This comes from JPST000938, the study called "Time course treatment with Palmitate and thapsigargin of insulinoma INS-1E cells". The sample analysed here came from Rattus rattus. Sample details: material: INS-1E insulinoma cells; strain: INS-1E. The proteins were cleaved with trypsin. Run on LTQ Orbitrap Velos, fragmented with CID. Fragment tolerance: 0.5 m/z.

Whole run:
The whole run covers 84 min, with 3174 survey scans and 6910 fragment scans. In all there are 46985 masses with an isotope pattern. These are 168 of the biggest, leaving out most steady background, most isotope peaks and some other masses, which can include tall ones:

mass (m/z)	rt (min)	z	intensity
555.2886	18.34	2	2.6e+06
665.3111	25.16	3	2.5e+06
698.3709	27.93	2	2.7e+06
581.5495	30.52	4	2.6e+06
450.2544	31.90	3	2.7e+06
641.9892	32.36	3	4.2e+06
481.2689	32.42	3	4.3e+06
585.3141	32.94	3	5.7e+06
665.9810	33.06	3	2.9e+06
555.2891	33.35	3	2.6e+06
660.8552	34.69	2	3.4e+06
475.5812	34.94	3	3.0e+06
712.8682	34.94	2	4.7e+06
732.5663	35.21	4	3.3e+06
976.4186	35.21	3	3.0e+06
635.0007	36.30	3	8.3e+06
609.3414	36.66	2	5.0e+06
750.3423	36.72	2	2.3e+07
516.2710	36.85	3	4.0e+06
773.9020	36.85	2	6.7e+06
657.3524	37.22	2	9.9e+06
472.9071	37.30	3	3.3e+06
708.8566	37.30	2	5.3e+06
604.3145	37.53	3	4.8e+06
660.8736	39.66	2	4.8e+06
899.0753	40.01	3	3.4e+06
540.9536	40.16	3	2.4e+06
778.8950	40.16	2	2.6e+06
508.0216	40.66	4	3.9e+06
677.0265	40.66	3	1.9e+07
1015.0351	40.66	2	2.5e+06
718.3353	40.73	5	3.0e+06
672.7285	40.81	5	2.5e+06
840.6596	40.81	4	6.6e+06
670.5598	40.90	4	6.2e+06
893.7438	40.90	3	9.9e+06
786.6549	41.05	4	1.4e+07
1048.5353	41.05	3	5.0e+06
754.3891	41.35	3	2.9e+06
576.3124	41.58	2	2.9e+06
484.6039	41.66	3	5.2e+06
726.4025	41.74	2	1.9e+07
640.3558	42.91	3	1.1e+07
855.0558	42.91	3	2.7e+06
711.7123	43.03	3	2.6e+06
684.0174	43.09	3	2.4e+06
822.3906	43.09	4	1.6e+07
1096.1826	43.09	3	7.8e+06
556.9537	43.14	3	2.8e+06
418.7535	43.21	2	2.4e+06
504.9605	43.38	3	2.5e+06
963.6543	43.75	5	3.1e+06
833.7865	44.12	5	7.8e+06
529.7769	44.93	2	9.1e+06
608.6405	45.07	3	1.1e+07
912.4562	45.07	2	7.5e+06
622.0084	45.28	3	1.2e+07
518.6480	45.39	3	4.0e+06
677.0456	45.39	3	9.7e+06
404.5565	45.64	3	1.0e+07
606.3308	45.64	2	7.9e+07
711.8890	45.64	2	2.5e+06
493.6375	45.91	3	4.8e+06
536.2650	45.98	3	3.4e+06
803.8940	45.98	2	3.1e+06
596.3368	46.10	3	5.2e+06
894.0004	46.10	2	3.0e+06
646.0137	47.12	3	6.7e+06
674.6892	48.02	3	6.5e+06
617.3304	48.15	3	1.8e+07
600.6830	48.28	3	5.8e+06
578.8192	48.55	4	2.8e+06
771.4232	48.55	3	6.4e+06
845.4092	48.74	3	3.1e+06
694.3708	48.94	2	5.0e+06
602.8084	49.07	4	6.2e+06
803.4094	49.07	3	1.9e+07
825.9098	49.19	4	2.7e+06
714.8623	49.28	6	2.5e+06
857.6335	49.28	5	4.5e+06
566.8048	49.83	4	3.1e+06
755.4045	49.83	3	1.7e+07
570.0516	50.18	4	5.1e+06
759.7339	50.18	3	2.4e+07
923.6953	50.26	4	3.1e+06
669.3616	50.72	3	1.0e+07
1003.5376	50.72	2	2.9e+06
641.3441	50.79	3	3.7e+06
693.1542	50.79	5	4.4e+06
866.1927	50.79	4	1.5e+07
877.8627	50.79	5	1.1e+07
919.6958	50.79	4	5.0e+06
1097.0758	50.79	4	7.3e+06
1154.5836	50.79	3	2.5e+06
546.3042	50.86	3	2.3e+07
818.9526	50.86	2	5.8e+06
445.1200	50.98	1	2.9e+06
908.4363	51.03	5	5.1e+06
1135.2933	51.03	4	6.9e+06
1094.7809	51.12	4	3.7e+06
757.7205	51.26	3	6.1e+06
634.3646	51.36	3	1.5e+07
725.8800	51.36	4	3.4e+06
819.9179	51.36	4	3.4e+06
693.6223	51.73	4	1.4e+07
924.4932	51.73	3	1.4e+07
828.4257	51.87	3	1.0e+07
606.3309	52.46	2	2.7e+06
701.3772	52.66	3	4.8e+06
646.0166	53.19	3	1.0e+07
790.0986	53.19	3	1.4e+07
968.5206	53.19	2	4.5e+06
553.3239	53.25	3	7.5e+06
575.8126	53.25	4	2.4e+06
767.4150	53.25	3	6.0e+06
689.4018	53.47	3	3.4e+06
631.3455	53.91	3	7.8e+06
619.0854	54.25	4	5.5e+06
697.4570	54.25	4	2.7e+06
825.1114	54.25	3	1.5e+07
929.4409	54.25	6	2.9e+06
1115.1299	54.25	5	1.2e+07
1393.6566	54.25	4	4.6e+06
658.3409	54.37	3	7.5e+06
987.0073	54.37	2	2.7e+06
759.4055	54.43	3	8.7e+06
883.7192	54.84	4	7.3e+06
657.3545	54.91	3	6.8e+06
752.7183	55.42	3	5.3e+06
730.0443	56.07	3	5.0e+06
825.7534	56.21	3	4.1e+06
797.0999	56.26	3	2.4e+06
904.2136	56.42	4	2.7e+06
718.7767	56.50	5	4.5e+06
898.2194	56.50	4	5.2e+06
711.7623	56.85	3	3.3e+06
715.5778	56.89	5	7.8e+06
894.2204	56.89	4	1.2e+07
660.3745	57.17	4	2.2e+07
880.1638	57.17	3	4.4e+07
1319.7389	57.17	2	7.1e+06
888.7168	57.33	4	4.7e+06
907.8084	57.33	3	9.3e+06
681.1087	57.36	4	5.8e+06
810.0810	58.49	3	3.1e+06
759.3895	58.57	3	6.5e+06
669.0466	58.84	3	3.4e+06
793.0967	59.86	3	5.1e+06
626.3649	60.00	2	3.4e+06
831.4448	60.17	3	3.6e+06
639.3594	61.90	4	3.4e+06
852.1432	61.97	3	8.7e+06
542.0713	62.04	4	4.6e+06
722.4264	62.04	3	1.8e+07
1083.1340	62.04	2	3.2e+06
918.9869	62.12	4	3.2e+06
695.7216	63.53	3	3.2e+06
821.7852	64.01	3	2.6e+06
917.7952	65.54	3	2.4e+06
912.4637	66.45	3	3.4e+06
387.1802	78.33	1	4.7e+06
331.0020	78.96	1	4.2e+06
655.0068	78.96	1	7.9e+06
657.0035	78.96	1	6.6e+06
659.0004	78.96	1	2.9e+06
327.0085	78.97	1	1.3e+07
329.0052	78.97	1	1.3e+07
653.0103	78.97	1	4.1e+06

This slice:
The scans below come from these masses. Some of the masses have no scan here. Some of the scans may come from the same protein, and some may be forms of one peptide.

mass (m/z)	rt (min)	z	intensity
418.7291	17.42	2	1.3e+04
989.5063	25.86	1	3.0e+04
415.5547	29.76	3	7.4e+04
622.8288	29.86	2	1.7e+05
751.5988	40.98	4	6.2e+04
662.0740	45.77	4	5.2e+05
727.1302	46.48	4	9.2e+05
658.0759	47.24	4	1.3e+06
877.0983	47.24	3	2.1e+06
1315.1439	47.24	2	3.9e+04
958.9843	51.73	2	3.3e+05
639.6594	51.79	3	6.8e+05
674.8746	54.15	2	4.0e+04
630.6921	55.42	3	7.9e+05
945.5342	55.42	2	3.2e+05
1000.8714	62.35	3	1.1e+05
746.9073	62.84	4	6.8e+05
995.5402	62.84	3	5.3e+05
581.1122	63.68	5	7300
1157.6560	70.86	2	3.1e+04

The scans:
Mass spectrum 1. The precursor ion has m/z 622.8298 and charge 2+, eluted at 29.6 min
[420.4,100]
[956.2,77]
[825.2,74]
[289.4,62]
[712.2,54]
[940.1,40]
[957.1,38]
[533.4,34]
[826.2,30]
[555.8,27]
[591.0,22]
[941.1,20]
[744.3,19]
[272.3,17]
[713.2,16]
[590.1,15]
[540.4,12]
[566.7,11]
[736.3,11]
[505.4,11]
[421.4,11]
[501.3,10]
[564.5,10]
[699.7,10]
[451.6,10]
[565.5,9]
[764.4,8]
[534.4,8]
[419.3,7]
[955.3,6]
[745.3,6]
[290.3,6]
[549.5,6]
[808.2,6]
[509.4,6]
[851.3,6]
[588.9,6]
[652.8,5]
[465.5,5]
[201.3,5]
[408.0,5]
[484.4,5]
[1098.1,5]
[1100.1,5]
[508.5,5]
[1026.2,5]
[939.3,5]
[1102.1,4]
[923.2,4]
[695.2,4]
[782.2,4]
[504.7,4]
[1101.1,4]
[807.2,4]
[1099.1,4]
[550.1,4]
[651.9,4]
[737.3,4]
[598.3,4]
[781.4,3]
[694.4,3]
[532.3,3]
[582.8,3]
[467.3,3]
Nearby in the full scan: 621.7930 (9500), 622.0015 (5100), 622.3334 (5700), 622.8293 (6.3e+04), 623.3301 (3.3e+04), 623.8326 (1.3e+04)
Assignments: y2 +NR at 289.4, y4 +PD at 501.3, y6 +PN at 712.2, y7 +L at 825.2, b1 +(+304.21)-D at 420.4, b2 +L at 533.4, b4 +PN at 744.3, b6 +PD at 956.2, y5-NH3 at 598.3, y6-H2O at 694.4, y6-NH3 at 695.2, b6-NH3 at 939.3, a2 at 505.4, b1 isotope at 421.4, b2 isotope at 534.4, y6 isotope at 713.2, b4 isotope at 745.3, y7 isotope at 826.2, b6 isotope at 957.1
Peptide candidates:
* (+304.21)-DLPNPDNR - 0.90
Protein: Transcription factor 20 (Tcf20, A0A8I5YBI4, Rattus norvegicus)

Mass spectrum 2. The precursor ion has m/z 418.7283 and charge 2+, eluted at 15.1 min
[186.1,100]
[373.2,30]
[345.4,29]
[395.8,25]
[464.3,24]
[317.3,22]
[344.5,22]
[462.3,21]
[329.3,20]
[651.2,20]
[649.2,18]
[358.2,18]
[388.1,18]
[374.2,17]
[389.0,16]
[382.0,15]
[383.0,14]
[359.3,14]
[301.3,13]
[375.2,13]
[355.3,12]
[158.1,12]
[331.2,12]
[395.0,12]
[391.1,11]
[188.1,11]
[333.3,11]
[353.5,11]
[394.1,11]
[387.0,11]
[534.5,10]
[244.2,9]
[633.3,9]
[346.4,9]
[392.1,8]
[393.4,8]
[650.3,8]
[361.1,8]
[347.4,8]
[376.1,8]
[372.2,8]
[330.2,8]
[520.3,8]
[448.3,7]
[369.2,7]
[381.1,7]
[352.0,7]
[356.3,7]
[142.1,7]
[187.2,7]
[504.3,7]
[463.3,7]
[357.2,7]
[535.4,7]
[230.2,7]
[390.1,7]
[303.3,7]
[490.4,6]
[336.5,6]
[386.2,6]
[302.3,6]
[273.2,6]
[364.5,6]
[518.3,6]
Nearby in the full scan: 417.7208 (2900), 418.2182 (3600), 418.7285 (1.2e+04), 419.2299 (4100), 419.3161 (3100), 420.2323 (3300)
Assignments: -
Peptide candidates: none found

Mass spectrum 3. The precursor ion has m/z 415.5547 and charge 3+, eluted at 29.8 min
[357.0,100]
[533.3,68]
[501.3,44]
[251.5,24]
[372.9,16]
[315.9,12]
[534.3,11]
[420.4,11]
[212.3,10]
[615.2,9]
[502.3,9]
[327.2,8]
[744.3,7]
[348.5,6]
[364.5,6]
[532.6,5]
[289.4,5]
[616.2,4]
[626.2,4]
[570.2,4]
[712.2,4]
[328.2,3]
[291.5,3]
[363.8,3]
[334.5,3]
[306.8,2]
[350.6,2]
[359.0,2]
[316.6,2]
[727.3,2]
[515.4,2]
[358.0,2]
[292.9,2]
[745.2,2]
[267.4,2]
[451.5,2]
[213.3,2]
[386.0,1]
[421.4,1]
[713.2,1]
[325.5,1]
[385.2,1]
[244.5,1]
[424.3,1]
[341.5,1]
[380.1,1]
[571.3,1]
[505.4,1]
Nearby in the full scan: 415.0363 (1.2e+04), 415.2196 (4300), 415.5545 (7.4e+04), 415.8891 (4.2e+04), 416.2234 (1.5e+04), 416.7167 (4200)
The same neutral mass as scan 1, in a different charge state and at about the same time. Recurring here: scan 1's b1, b2, y2 and y4.
Assignments: y2 +NR at 289.4, y4 +PD at 501.3, y4(2+) at 251.5, y5 +N at 615.2, y6(2+) +P at 357.0, b1 +(+304.21)-D at 420.4, b2 +L at 533.3, b3(2+) +P at 315.9, b4(2+) +N at 372.9, b2-H2O at 515.4, b1 isotope at 421.4, y4 isotope at 502.3, b2 isotope at 534.3, y5 isotope at 616.2
Peptide candidates:
* (+304.21)-DLPNPDNR - 0.98
Protein: Transcription factor 20 (Tcf20, A0A8I5YBI4, Rattus norvegicus)

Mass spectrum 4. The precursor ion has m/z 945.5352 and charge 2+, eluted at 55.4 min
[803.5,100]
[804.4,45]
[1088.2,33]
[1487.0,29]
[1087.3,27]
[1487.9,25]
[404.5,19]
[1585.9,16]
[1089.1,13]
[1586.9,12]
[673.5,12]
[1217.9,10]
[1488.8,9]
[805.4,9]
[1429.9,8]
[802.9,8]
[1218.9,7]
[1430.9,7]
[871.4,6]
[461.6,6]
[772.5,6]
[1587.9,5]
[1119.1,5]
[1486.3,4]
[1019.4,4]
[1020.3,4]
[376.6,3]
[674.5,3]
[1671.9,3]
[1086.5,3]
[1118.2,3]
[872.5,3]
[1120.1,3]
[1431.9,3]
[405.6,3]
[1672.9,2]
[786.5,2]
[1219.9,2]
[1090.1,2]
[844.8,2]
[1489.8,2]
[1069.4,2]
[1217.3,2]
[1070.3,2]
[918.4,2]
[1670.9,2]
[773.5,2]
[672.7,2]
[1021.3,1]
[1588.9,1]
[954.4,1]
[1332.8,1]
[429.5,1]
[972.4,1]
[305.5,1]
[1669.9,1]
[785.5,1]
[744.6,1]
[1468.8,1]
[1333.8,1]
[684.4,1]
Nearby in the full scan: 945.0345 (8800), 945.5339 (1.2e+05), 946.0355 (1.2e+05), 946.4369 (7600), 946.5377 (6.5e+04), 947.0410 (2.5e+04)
Assignments: y7 at 803.5, y11 at 1217.9, y13 +PD at 1429.9, y14 +G at 1487.0, b1 +(+304.21)-V at 404.5, b2 +G at 461.6, b4 +PD at 673.5, b5 +V at 772.5, b6 +V at 871.4, y7-NH3 at 786.5, b1 isotope at 405.6, b4 isotope at 674.5, b5 isotope at 773.5, y7 isotope at 804.4, b6 isotope at 872.5, y11 isotope at 1218.9, y13 isotope at 1430.9, y14 isotope at 1487.9
Peptide candidates:
* (+304.21)-VGPDVVTDPAFLVTR - 0.99
Protein: U3 small nucleolar ribonucleoprotein protein IMP3 (Imp3, B2RZ12, Rattus norvegicus)

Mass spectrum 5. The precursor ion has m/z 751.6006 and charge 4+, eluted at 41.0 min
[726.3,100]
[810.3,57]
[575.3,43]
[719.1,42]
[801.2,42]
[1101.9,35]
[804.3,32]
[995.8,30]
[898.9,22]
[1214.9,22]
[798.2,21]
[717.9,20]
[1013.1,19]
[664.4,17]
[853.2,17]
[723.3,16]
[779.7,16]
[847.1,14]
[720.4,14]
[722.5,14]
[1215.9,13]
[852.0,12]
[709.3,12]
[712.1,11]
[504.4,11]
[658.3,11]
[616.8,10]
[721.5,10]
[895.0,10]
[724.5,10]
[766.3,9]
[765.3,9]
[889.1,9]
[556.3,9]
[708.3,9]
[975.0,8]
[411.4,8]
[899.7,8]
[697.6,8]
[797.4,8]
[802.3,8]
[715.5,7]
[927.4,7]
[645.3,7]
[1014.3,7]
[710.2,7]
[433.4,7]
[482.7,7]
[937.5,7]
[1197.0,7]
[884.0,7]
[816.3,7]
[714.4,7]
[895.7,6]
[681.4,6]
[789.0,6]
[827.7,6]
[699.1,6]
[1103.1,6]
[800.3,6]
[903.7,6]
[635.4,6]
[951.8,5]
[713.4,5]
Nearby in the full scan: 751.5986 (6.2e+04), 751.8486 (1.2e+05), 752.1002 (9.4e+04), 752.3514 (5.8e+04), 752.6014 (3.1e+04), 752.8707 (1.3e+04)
Assignments: y3 +W(+31.99)YR at 556.3, y4 +Y at 719.1, y5 +Q at 847.1, y6 +Q at 975.0, y8(2+) +EQ at 616.8, y11(2+) +TPQ at 779.7, y12(2+) +M(+15.99) at 853.2, y13(2+) +T at 903.7, y15(2+) +PS at 995.8, y17(2+) +PD at 1101.9, y19(2+) +PE at 1214.9, b3 +(+304.21)-QAA at 575.3, b5 +PE at 801.2, b11(2+) at 723.3, y13-H2O(2+) at 895.0, b11-H2O(2+) at 714.4, b5 isotope at 802.3
Peptide candidates:
* (+304.21)-QAAPEPDPSTM(+15.99)TPQEQQQYW(+31.99)YR - 0.75
* (+304.21)-QAAPEPDP(+15.99)STMTPQEQQQYW(+31.99)YR - 0.10
Positional isomers that this scan does not fully resolve.
Protein: YLP motif-containing protein 1 (Ylpm1, A0A0G2JYQ3, Rattus norvegicus), if the peptide is right

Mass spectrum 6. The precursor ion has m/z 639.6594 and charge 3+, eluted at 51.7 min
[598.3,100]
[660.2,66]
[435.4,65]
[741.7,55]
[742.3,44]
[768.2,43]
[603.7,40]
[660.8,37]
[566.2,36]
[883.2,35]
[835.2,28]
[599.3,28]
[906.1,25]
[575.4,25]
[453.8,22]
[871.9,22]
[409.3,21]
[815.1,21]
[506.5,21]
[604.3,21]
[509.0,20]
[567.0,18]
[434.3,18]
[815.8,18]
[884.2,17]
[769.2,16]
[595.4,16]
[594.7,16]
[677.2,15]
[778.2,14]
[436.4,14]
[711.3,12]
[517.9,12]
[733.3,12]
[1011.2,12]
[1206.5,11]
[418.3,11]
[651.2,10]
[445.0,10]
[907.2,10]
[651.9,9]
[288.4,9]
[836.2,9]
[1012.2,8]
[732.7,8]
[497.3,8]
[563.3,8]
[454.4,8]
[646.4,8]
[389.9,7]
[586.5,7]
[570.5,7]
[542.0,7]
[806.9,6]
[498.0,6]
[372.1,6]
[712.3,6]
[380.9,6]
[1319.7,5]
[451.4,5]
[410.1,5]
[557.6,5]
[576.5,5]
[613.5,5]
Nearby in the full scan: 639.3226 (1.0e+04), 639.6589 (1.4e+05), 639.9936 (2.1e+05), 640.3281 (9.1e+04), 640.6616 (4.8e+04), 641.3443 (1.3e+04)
Assignments: y3 +FLR at 435.4, y4 +Y at 598.3, y5 +L at 711.3, y6 +G at 768.2, y7 +D at 883.2, y8 +Q at 1011.2, y8(2+) at 506.5, y9(2+) +A at 542.0, y10(2+) +G at 570.5, y13(2+) +ENT at 742.3, b2 +(+304.21)-EE at 563.3, b3 +N at 677.2, b4 +T at 778.2, b5 +G at 835.2, b6 +A at 906.1, b7(2+) +Q at 517.9, b8(2+) +D at 575.4, b9 +G at 1206.5, b9(2+) at 603.7, b10(2+) +L at 660.2, b11(2+) +Y at 741.7, b12(2+) +F at 815.1, b13(2+) +L at 871.9, b8-H2O(2+) at 566.2, b9-H2O(2+) at 594.7, b10-H2O(2+) at 651.2, b11-H2O(2+) at 732.7, y3 isotope at 436.4, y4 isotope at 599.3, y5 isotope at 712.3, y6 isotope at 769.2, b5 isotope at 836.2, y7 isotope at 884.2, b6 isotope at 907.2, y8 isotope at 1012.2
Peptide candidates:
* (+304.21)-EENTGAQDGLYFLR - 0.99
Protein: Intelectin 1 (Galactofuranose binding) (Itln1, Q499T8, Rattus norvegicus)

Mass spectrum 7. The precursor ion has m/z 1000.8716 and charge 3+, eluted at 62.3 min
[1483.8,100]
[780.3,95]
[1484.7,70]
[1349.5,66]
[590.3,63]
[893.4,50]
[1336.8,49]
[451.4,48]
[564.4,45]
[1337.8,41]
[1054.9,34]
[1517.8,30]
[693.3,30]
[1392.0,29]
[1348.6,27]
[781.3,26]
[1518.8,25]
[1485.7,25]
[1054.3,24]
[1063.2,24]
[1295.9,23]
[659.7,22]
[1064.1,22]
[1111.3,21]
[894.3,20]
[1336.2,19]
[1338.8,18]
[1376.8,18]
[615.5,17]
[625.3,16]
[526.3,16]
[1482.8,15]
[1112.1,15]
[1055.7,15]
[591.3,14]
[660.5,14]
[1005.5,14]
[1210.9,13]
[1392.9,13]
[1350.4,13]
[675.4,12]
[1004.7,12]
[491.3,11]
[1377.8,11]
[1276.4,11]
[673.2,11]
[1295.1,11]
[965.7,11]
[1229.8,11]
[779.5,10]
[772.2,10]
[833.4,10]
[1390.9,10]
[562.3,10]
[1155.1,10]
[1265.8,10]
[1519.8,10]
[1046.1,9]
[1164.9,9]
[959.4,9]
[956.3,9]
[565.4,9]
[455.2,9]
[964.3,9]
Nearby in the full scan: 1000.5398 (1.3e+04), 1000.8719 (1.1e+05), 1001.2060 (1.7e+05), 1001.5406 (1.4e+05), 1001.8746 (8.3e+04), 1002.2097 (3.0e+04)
Assignments: y1 +K(+304.21) at 451.4, y2 +L at 564.4, y3 +E at 693.3, y4 +S at 780.3, y5 +L at 893.4, y11 at 1517.8, y12(2+) +F at 833.4, b2 +(+304.21)-GE at 491.3, b3 +V at 590.3, b6 +P(+15.99)C(+57.02)T at 964.3, b10 at 1336.8, b11 +F at 1483.8, b16(2+) at 1005.5, b17(2+) +V at 1054.9, b18(2+) +L at 1111.3, a3 at 562.3, y3-H2O or a4 at 675.4, y2 isotope at 565.4, b3 isotope at 591.3, y4 isotope at 781.3, y5 isotope at 894.3, b10 isotope at 1337.8, b11 isotope at 1484.7, y11 isotope at 1518.8
Peptide candidates:
* (+304.21)-GEVP(+15.99)C(+57.02)TVTTAFPLDEAVLSELK(+304.21) - 0.70
Protein: ATP synthase peripheral stalk subunit OSCP, mitochondrial (Atp5po, Q06647, Rattus norvegicus), if the peptide is right

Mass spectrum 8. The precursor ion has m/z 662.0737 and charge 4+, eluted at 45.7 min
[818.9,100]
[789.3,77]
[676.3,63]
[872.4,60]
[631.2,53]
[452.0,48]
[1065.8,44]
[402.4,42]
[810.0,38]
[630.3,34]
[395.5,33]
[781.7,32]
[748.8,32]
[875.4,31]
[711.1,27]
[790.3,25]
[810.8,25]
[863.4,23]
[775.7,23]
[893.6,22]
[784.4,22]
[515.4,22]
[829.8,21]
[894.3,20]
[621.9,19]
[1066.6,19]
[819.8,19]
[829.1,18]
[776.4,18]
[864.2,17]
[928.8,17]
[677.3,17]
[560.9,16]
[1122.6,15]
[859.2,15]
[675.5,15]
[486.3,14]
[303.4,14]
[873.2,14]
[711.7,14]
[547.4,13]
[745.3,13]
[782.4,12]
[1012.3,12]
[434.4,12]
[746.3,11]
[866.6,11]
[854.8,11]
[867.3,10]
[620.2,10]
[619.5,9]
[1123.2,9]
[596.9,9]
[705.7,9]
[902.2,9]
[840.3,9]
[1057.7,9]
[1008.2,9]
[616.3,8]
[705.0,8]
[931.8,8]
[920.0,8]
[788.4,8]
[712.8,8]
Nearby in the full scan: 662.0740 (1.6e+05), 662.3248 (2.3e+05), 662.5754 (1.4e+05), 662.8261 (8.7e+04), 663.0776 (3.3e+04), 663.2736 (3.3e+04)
Assignments: y3 +VQR at 402.4, y4 +L at 515.4, y5 +D at 630.3, y6 +D at 745.3, y7 +N at 859.2, y14(2+) at 872.4, y15(2+) +L at 928.8, b2 +(+304.21)-EI at 547.4, b3 +E at 676.3, b4 +L at 789.3, b11(2+) at 829.8, b15(2+) at 1065.8, b16(2+) +L at 1122.6, y15-H2O(2+) at 920.0, b3 isotope at 677.3, b4 isotope at 790.3
Peptide candidates:
* (+304.21)-EIELLC(+57.02)QEH(+15.99)GQENDDLVQR - 0.65
Protein: Microtubule-associated protein RP/EB family member 2 (Mapre2, Q3B8Q0, Rattus norvegicus), if the peptide is right

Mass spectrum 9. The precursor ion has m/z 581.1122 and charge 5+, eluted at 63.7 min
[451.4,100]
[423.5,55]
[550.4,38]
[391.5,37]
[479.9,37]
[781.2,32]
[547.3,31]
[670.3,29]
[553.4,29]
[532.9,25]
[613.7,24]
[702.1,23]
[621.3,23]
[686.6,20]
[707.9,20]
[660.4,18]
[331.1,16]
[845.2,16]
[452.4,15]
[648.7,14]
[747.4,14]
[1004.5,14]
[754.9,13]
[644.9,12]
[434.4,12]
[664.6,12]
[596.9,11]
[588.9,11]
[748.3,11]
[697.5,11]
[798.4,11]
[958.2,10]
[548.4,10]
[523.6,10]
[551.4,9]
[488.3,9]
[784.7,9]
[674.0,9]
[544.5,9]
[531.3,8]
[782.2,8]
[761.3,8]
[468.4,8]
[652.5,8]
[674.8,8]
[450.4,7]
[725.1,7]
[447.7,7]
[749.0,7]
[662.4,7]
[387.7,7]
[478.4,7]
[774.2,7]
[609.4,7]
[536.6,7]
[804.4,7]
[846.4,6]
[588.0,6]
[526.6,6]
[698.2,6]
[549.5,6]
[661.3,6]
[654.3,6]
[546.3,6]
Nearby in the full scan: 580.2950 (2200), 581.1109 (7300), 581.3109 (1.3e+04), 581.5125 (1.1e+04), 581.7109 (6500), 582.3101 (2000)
Assignments: y1 +K(+304.21) at 451.4, y2 +V at 550.4, y3 +A at 621.3, y4 +C(+57.02) at 781.2, y4(2+) at 391.5, y5(2+) +I at 447.7, y11(2+) at 798.4, b2 +(+304.21)-EL at 547.3, b3 +L at 660.4, b5(2+) +NA at 423.5, b6(2+) +L at 479.9, b15(2+) at 1004.5, b1 or y1-NH3 at 434.4, y1 isotope at 452.4, b2 isotope at 548.4, y2 isotope at 551.4, b3 isotope at 661.3, y4 isotope at 782.2
Peptide candidates:
* (+304.21)-ELLNALFSNPM(+15.99)DDNLIC(+57.02)AVK(+304.21) - 0.99
Protein: Polyadenylate-binding protein-interacting protein 1 (Paip1, A0A0G2JVP5, Rattus norvegicus)

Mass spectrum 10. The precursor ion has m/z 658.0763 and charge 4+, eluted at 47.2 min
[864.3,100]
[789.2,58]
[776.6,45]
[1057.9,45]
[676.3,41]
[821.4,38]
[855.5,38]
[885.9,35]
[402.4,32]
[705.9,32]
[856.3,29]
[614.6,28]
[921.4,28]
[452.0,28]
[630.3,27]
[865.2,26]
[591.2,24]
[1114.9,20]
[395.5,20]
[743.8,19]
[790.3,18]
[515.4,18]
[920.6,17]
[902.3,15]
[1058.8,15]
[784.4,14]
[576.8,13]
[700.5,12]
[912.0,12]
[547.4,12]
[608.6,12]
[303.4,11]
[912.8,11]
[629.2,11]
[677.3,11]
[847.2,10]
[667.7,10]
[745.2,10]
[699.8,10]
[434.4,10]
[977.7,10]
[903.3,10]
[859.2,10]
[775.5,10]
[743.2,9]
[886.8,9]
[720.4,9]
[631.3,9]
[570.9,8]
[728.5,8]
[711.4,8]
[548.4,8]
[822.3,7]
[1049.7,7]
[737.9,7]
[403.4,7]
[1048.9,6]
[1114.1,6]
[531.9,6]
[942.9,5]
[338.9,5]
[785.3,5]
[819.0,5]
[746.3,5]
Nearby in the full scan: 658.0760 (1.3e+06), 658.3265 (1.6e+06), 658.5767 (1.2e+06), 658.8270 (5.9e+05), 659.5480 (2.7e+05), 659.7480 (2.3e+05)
Assignments: y3 +VQR at 402.4, y4 +L at 515.4, y5 +D at 630.3, y6 +D at 745.2, y7 +N at 859.2, y13(2+) at 784.4, y14(2+) +C(+57.02) at 864.3, y14(3+) at 576.8, y15(2+) +L at 921.4, y15(3+) at 614.6, y16(2+) +L at 977.7, b1 +(+304.21)-E at 434.4, b2 +I at 547.4, b3 +E at 676.3, b4 +L at 789.2, b5 +L at 902.3, b6(2+) +C(+57.02) at 531.9, b11(2+) at 821.4, b12(2+) +E at 885.9, b13(2+) +N at 942.9, b15(2+) +DD at 1057.9, b16(2+) +L at 1114.9, y14-H2O(2+) at 855.5, b15-H2O(2+) at 1048.9, y3 isotope at 403.4, y5 isotope at 631.3, b3 isotope at 677.3, y6 isotope at 746.3, b4 isotope at 790.3, b5 isotope at 903.3
Peptide candidates:
* (+304.21)-EIELLC(+57.02)QEHGQENDDLVQR - 0.99
Protein: Microtubule-associated protein RP/EB family member 2 (Mapre2, Q3B8Q0, Rattus norvegicus)

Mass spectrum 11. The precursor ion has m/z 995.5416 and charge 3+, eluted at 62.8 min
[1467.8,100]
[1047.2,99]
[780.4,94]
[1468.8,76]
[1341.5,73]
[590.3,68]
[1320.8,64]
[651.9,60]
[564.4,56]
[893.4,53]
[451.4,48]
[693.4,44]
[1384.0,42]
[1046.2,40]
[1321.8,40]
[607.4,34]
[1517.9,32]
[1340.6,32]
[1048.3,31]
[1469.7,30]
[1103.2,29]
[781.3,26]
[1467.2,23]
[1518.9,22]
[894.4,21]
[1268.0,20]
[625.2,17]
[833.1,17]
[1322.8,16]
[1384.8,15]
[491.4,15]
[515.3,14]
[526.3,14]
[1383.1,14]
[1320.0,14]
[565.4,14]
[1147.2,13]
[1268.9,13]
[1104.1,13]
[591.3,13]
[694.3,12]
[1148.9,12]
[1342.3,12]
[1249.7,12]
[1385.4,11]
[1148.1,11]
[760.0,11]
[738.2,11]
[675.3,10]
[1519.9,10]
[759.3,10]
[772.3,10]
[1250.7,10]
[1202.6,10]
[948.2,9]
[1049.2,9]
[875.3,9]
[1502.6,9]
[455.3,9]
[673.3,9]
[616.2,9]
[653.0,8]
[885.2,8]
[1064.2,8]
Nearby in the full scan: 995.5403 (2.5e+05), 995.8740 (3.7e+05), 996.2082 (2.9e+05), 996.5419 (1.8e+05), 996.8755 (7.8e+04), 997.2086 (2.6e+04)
Assignments: y1 +K(+304.21) at 451.4, y2 +L at 564.4, y3 +E at 693.4, y4 +S at 780.4, y5 +L at 893.4, y11 at 1517.9, y11(2+) at 759.3, y12(2+) +F at 833.1, b2 +(+304.21)-GE at 491.4, b3 +V at 590.3, b9 at 1249.7, b10 +A at 1320.8, b11 +F at 1467.8, b18(2+) at 1103.2, b21(2+) +SEL at 1268.0, y3-H2O at 675.3, y2 isotope at 565.4, b3 isotope at 591.3, y3 isotope at 694.3, y4 isotope at 781.3, y5 isotope at 894.4, b9 isotope at 1250.7, b10 isotope at 1321.8, b11 isotope at 1468.8, y11 isotope at 1518.9
Peptide candidates:
* (+304.21)-GEVPC(+57.02)TVTTAFPLDEAVLSELK(+304.21) - 0.99
Protein: ATP synthase peripheral stalk subunit OSCP, mitochondrial (Atp5po, Q06647, Rattus norvegicus)

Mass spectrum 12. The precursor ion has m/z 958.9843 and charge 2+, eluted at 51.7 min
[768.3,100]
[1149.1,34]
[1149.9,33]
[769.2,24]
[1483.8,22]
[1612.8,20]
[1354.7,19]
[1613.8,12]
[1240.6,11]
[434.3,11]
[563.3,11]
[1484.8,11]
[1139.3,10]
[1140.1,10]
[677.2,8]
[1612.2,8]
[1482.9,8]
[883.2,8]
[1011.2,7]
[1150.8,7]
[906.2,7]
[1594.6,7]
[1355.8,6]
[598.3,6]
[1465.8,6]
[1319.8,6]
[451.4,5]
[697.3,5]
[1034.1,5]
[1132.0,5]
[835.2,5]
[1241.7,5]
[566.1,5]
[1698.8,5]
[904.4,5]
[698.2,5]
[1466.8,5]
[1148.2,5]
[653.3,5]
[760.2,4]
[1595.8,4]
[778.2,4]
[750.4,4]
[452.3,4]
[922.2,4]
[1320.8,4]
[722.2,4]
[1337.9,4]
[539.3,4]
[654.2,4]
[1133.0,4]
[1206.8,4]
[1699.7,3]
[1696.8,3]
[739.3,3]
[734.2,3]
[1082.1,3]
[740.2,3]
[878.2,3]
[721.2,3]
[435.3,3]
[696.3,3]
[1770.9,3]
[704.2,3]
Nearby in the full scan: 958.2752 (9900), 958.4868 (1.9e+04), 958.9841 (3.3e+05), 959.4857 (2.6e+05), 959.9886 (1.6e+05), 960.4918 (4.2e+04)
The same neutral mass as scan 6, at another charge and at about the same time. Recurring here: that scan's b2, b3, b4, b5, y4 and y6.
Assignments: y4 at 598.3, y6 +GL at 768.3, y10 at 1139.3, y11 +T at 1240.6, y12 +N at 1354.7, y13 +E at 1483.8, b1 +(+304.21)-E at 434.3, b2 +E at 563.3, b3 +N at 677.2, b4 +T at 778.2, b5 +G at 835.2, b10 at 1319.8, b4-H2O at 760.2, b12-NH3 at 1612.8, a6 at 878.2, y6 isotope at 769.2, y11 isotope at 1241.7, b10 isotope at 1320.8, y12 isotope at 1355.8, y13 isotope at 1484.8, b12-NH3 isotope at 1613.8
Peptide candidates:
* (+304.21)-EENTGAQDGLYFLR - 0.99
Protein: Intelectin 1 (Galactofuranose binding) (Itln1, Q499T8, Rattus norvegicus)

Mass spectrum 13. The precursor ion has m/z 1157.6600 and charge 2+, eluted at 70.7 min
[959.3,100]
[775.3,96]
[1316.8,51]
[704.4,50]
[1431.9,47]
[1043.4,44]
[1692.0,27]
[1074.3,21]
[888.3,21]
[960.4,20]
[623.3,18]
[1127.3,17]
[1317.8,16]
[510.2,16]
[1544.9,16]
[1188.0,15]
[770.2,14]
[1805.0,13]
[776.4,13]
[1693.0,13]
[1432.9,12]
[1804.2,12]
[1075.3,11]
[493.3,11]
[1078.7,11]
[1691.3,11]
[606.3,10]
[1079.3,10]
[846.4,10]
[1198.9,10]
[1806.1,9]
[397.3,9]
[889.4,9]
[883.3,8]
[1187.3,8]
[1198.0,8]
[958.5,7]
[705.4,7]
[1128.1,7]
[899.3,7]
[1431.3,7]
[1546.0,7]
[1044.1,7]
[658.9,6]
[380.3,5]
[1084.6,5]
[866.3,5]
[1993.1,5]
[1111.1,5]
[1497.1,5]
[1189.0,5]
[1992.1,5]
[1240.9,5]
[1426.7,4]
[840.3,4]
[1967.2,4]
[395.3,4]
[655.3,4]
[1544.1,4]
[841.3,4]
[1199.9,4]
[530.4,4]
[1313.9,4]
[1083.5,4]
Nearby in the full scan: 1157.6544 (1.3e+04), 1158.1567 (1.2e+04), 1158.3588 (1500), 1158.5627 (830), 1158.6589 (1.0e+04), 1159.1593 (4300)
Assignments: -
Peptide candidates: not identified

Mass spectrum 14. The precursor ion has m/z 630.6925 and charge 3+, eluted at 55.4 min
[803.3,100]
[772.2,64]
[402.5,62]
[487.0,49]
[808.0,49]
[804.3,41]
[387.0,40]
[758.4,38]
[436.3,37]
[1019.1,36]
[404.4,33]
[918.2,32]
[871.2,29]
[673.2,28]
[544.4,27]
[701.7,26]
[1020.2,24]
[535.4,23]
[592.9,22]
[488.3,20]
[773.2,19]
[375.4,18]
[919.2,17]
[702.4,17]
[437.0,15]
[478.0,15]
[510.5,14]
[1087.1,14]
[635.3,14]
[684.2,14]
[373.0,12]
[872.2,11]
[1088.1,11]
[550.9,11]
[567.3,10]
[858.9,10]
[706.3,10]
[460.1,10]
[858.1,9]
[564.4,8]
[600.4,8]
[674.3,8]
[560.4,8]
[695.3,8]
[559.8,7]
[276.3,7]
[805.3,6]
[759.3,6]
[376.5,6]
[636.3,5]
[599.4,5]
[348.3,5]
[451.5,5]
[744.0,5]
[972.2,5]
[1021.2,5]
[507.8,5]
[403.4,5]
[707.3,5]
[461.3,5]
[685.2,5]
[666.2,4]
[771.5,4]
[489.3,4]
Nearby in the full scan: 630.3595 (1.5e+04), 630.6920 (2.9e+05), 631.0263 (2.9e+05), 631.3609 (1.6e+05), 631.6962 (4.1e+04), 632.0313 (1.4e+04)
The same neutral mass as scan 4, at another charge and at about the same time. Shared peaks include that scan's b2, b4, b5, b6 and y7.
Assignments: y4 at 488.3, y5 +F at 635.3, y6 +A at 706.3, y7 +P at 803.3, y7(2+) at 402.5, y8 +D at 918.2, y8(2+) at 460.1, y9 +T at 1019.1, y9(2+) at 510.5, y10(2+) +V at 559.8, y14(2+) at 744.0, b2 +(+304.21)-VG at 461.3, b4 +PD at 673.2, b5 +V at 772.2, b6 +V at 871.2, b7 +T at 972.2, b7(2+) at 487.0, b8(2+) +D at 544.4, b9(2+) +P at 592.9, b11(2+) +AF at 701.7, b12(2+) +L at 758.4, b13(2+) +V at 808.0, b14(2+) +T at 858.9, y4 isotope at 489.3, y5 isotope at 636.3, b4 isotope at 674.3, y6 isotope at 707.3, b5 isotope at 773.2, y7 isotope at 804.3, b6 isotope at 872.2, y8 isotope at 919.2, y9 isotope at 1020.2
Peptide candidates:
* (+304.21)-VGPDVVTDPAFLVTR - 0.99
Protein: U3 small nucleolar ribonucleoprotein protein IMP3 (Imp3, B2RZ12, Rattus norvegicus)

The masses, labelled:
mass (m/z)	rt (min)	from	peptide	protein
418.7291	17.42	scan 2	unlabelled	-
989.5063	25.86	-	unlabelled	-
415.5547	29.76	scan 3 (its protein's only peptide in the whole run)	(+304.21)-DLPNPDNR	Tcf20 (rests on one peptide)
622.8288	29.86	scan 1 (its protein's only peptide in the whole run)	(+304.21)-DLPNPDNR	Tcf20 (rests on one peptide)
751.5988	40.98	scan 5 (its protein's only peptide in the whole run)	(+304.21)-QAAPEPDPSTM(+15.99)TPQEQQQYW(+31.99)YR (uncertain)	Ylpm1, if the peptide is right (rests on one peptide)
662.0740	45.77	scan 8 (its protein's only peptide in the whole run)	(+304.21)-EIELLC(+57.02)QEH(+15.99)GQENDDLVQR (uncertain)	Mapre2, if the peptide is right (rests on one peptide)
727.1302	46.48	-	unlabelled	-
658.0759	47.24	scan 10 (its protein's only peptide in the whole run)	(+304.21)-EIELLC(+57.02)QEHGQENDDLVQR	Mapre2 (rests on one peptide)
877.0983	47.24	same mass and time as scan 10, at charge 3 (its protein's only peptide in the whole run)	(+304.21)-EIELLC(+57.02)QEHGQENDDLVQR	Mapre2 (rests on one peptide)
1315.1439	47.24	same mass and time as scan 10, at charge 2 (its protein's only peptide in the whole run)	(+304.21)-EIELLC(+57.02)QEHGQENDDLVQR	Mapre2 (rests on one peptide)
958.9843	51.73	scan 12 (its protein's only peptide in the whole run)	(+304.21)-EENTGAQDGLYFLR	Itln1 (rests on one peptide)
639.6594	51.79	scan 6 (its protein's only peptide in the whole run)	(+304.21)-EENTGAQDGLYFLR	Itln1 (rests on one peptide)
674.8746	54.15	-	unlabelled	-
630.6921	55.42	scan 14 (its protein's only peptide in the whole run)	(+304.21)-VGPDVVTDPAFLVTR	Imp3 (rests on one peptide)
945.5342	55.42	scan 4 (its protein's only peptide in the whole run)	(+304.21)-VGPDVVTDPAFLVTR	Imp3 (rests on one peptide)
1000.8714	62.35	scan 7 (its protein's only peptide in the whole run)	(+304.21)-GEVP(+15.99)C(+57.02)TVTTAFPLDEAVLSELK(+304.21) (uncertain)	Atp5po, if the peptide is right (rests on one peptide)
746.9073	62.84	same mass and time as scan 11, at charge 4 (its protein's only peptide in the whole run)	(+304.21)-GEVPC(+57.02)TVTTAFPLDEAVLSELK(+304.21)	Atp5po (rests on one peptide)
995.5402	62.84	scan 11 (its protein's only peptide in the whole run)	(+304.21)-GEVPC(+57.02)TVTTAFPLDEAVLSELK(+304.21)	Atp5po (rests on one peptide)
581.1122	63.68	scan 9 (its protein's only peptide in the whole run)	(+304.21)-ELLNALFSNPM(+15.99)DDNLIC(+57.02)AVK(+304.21)	Paip1 (rests on one peptide)
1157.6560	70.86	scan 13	unlabelled	-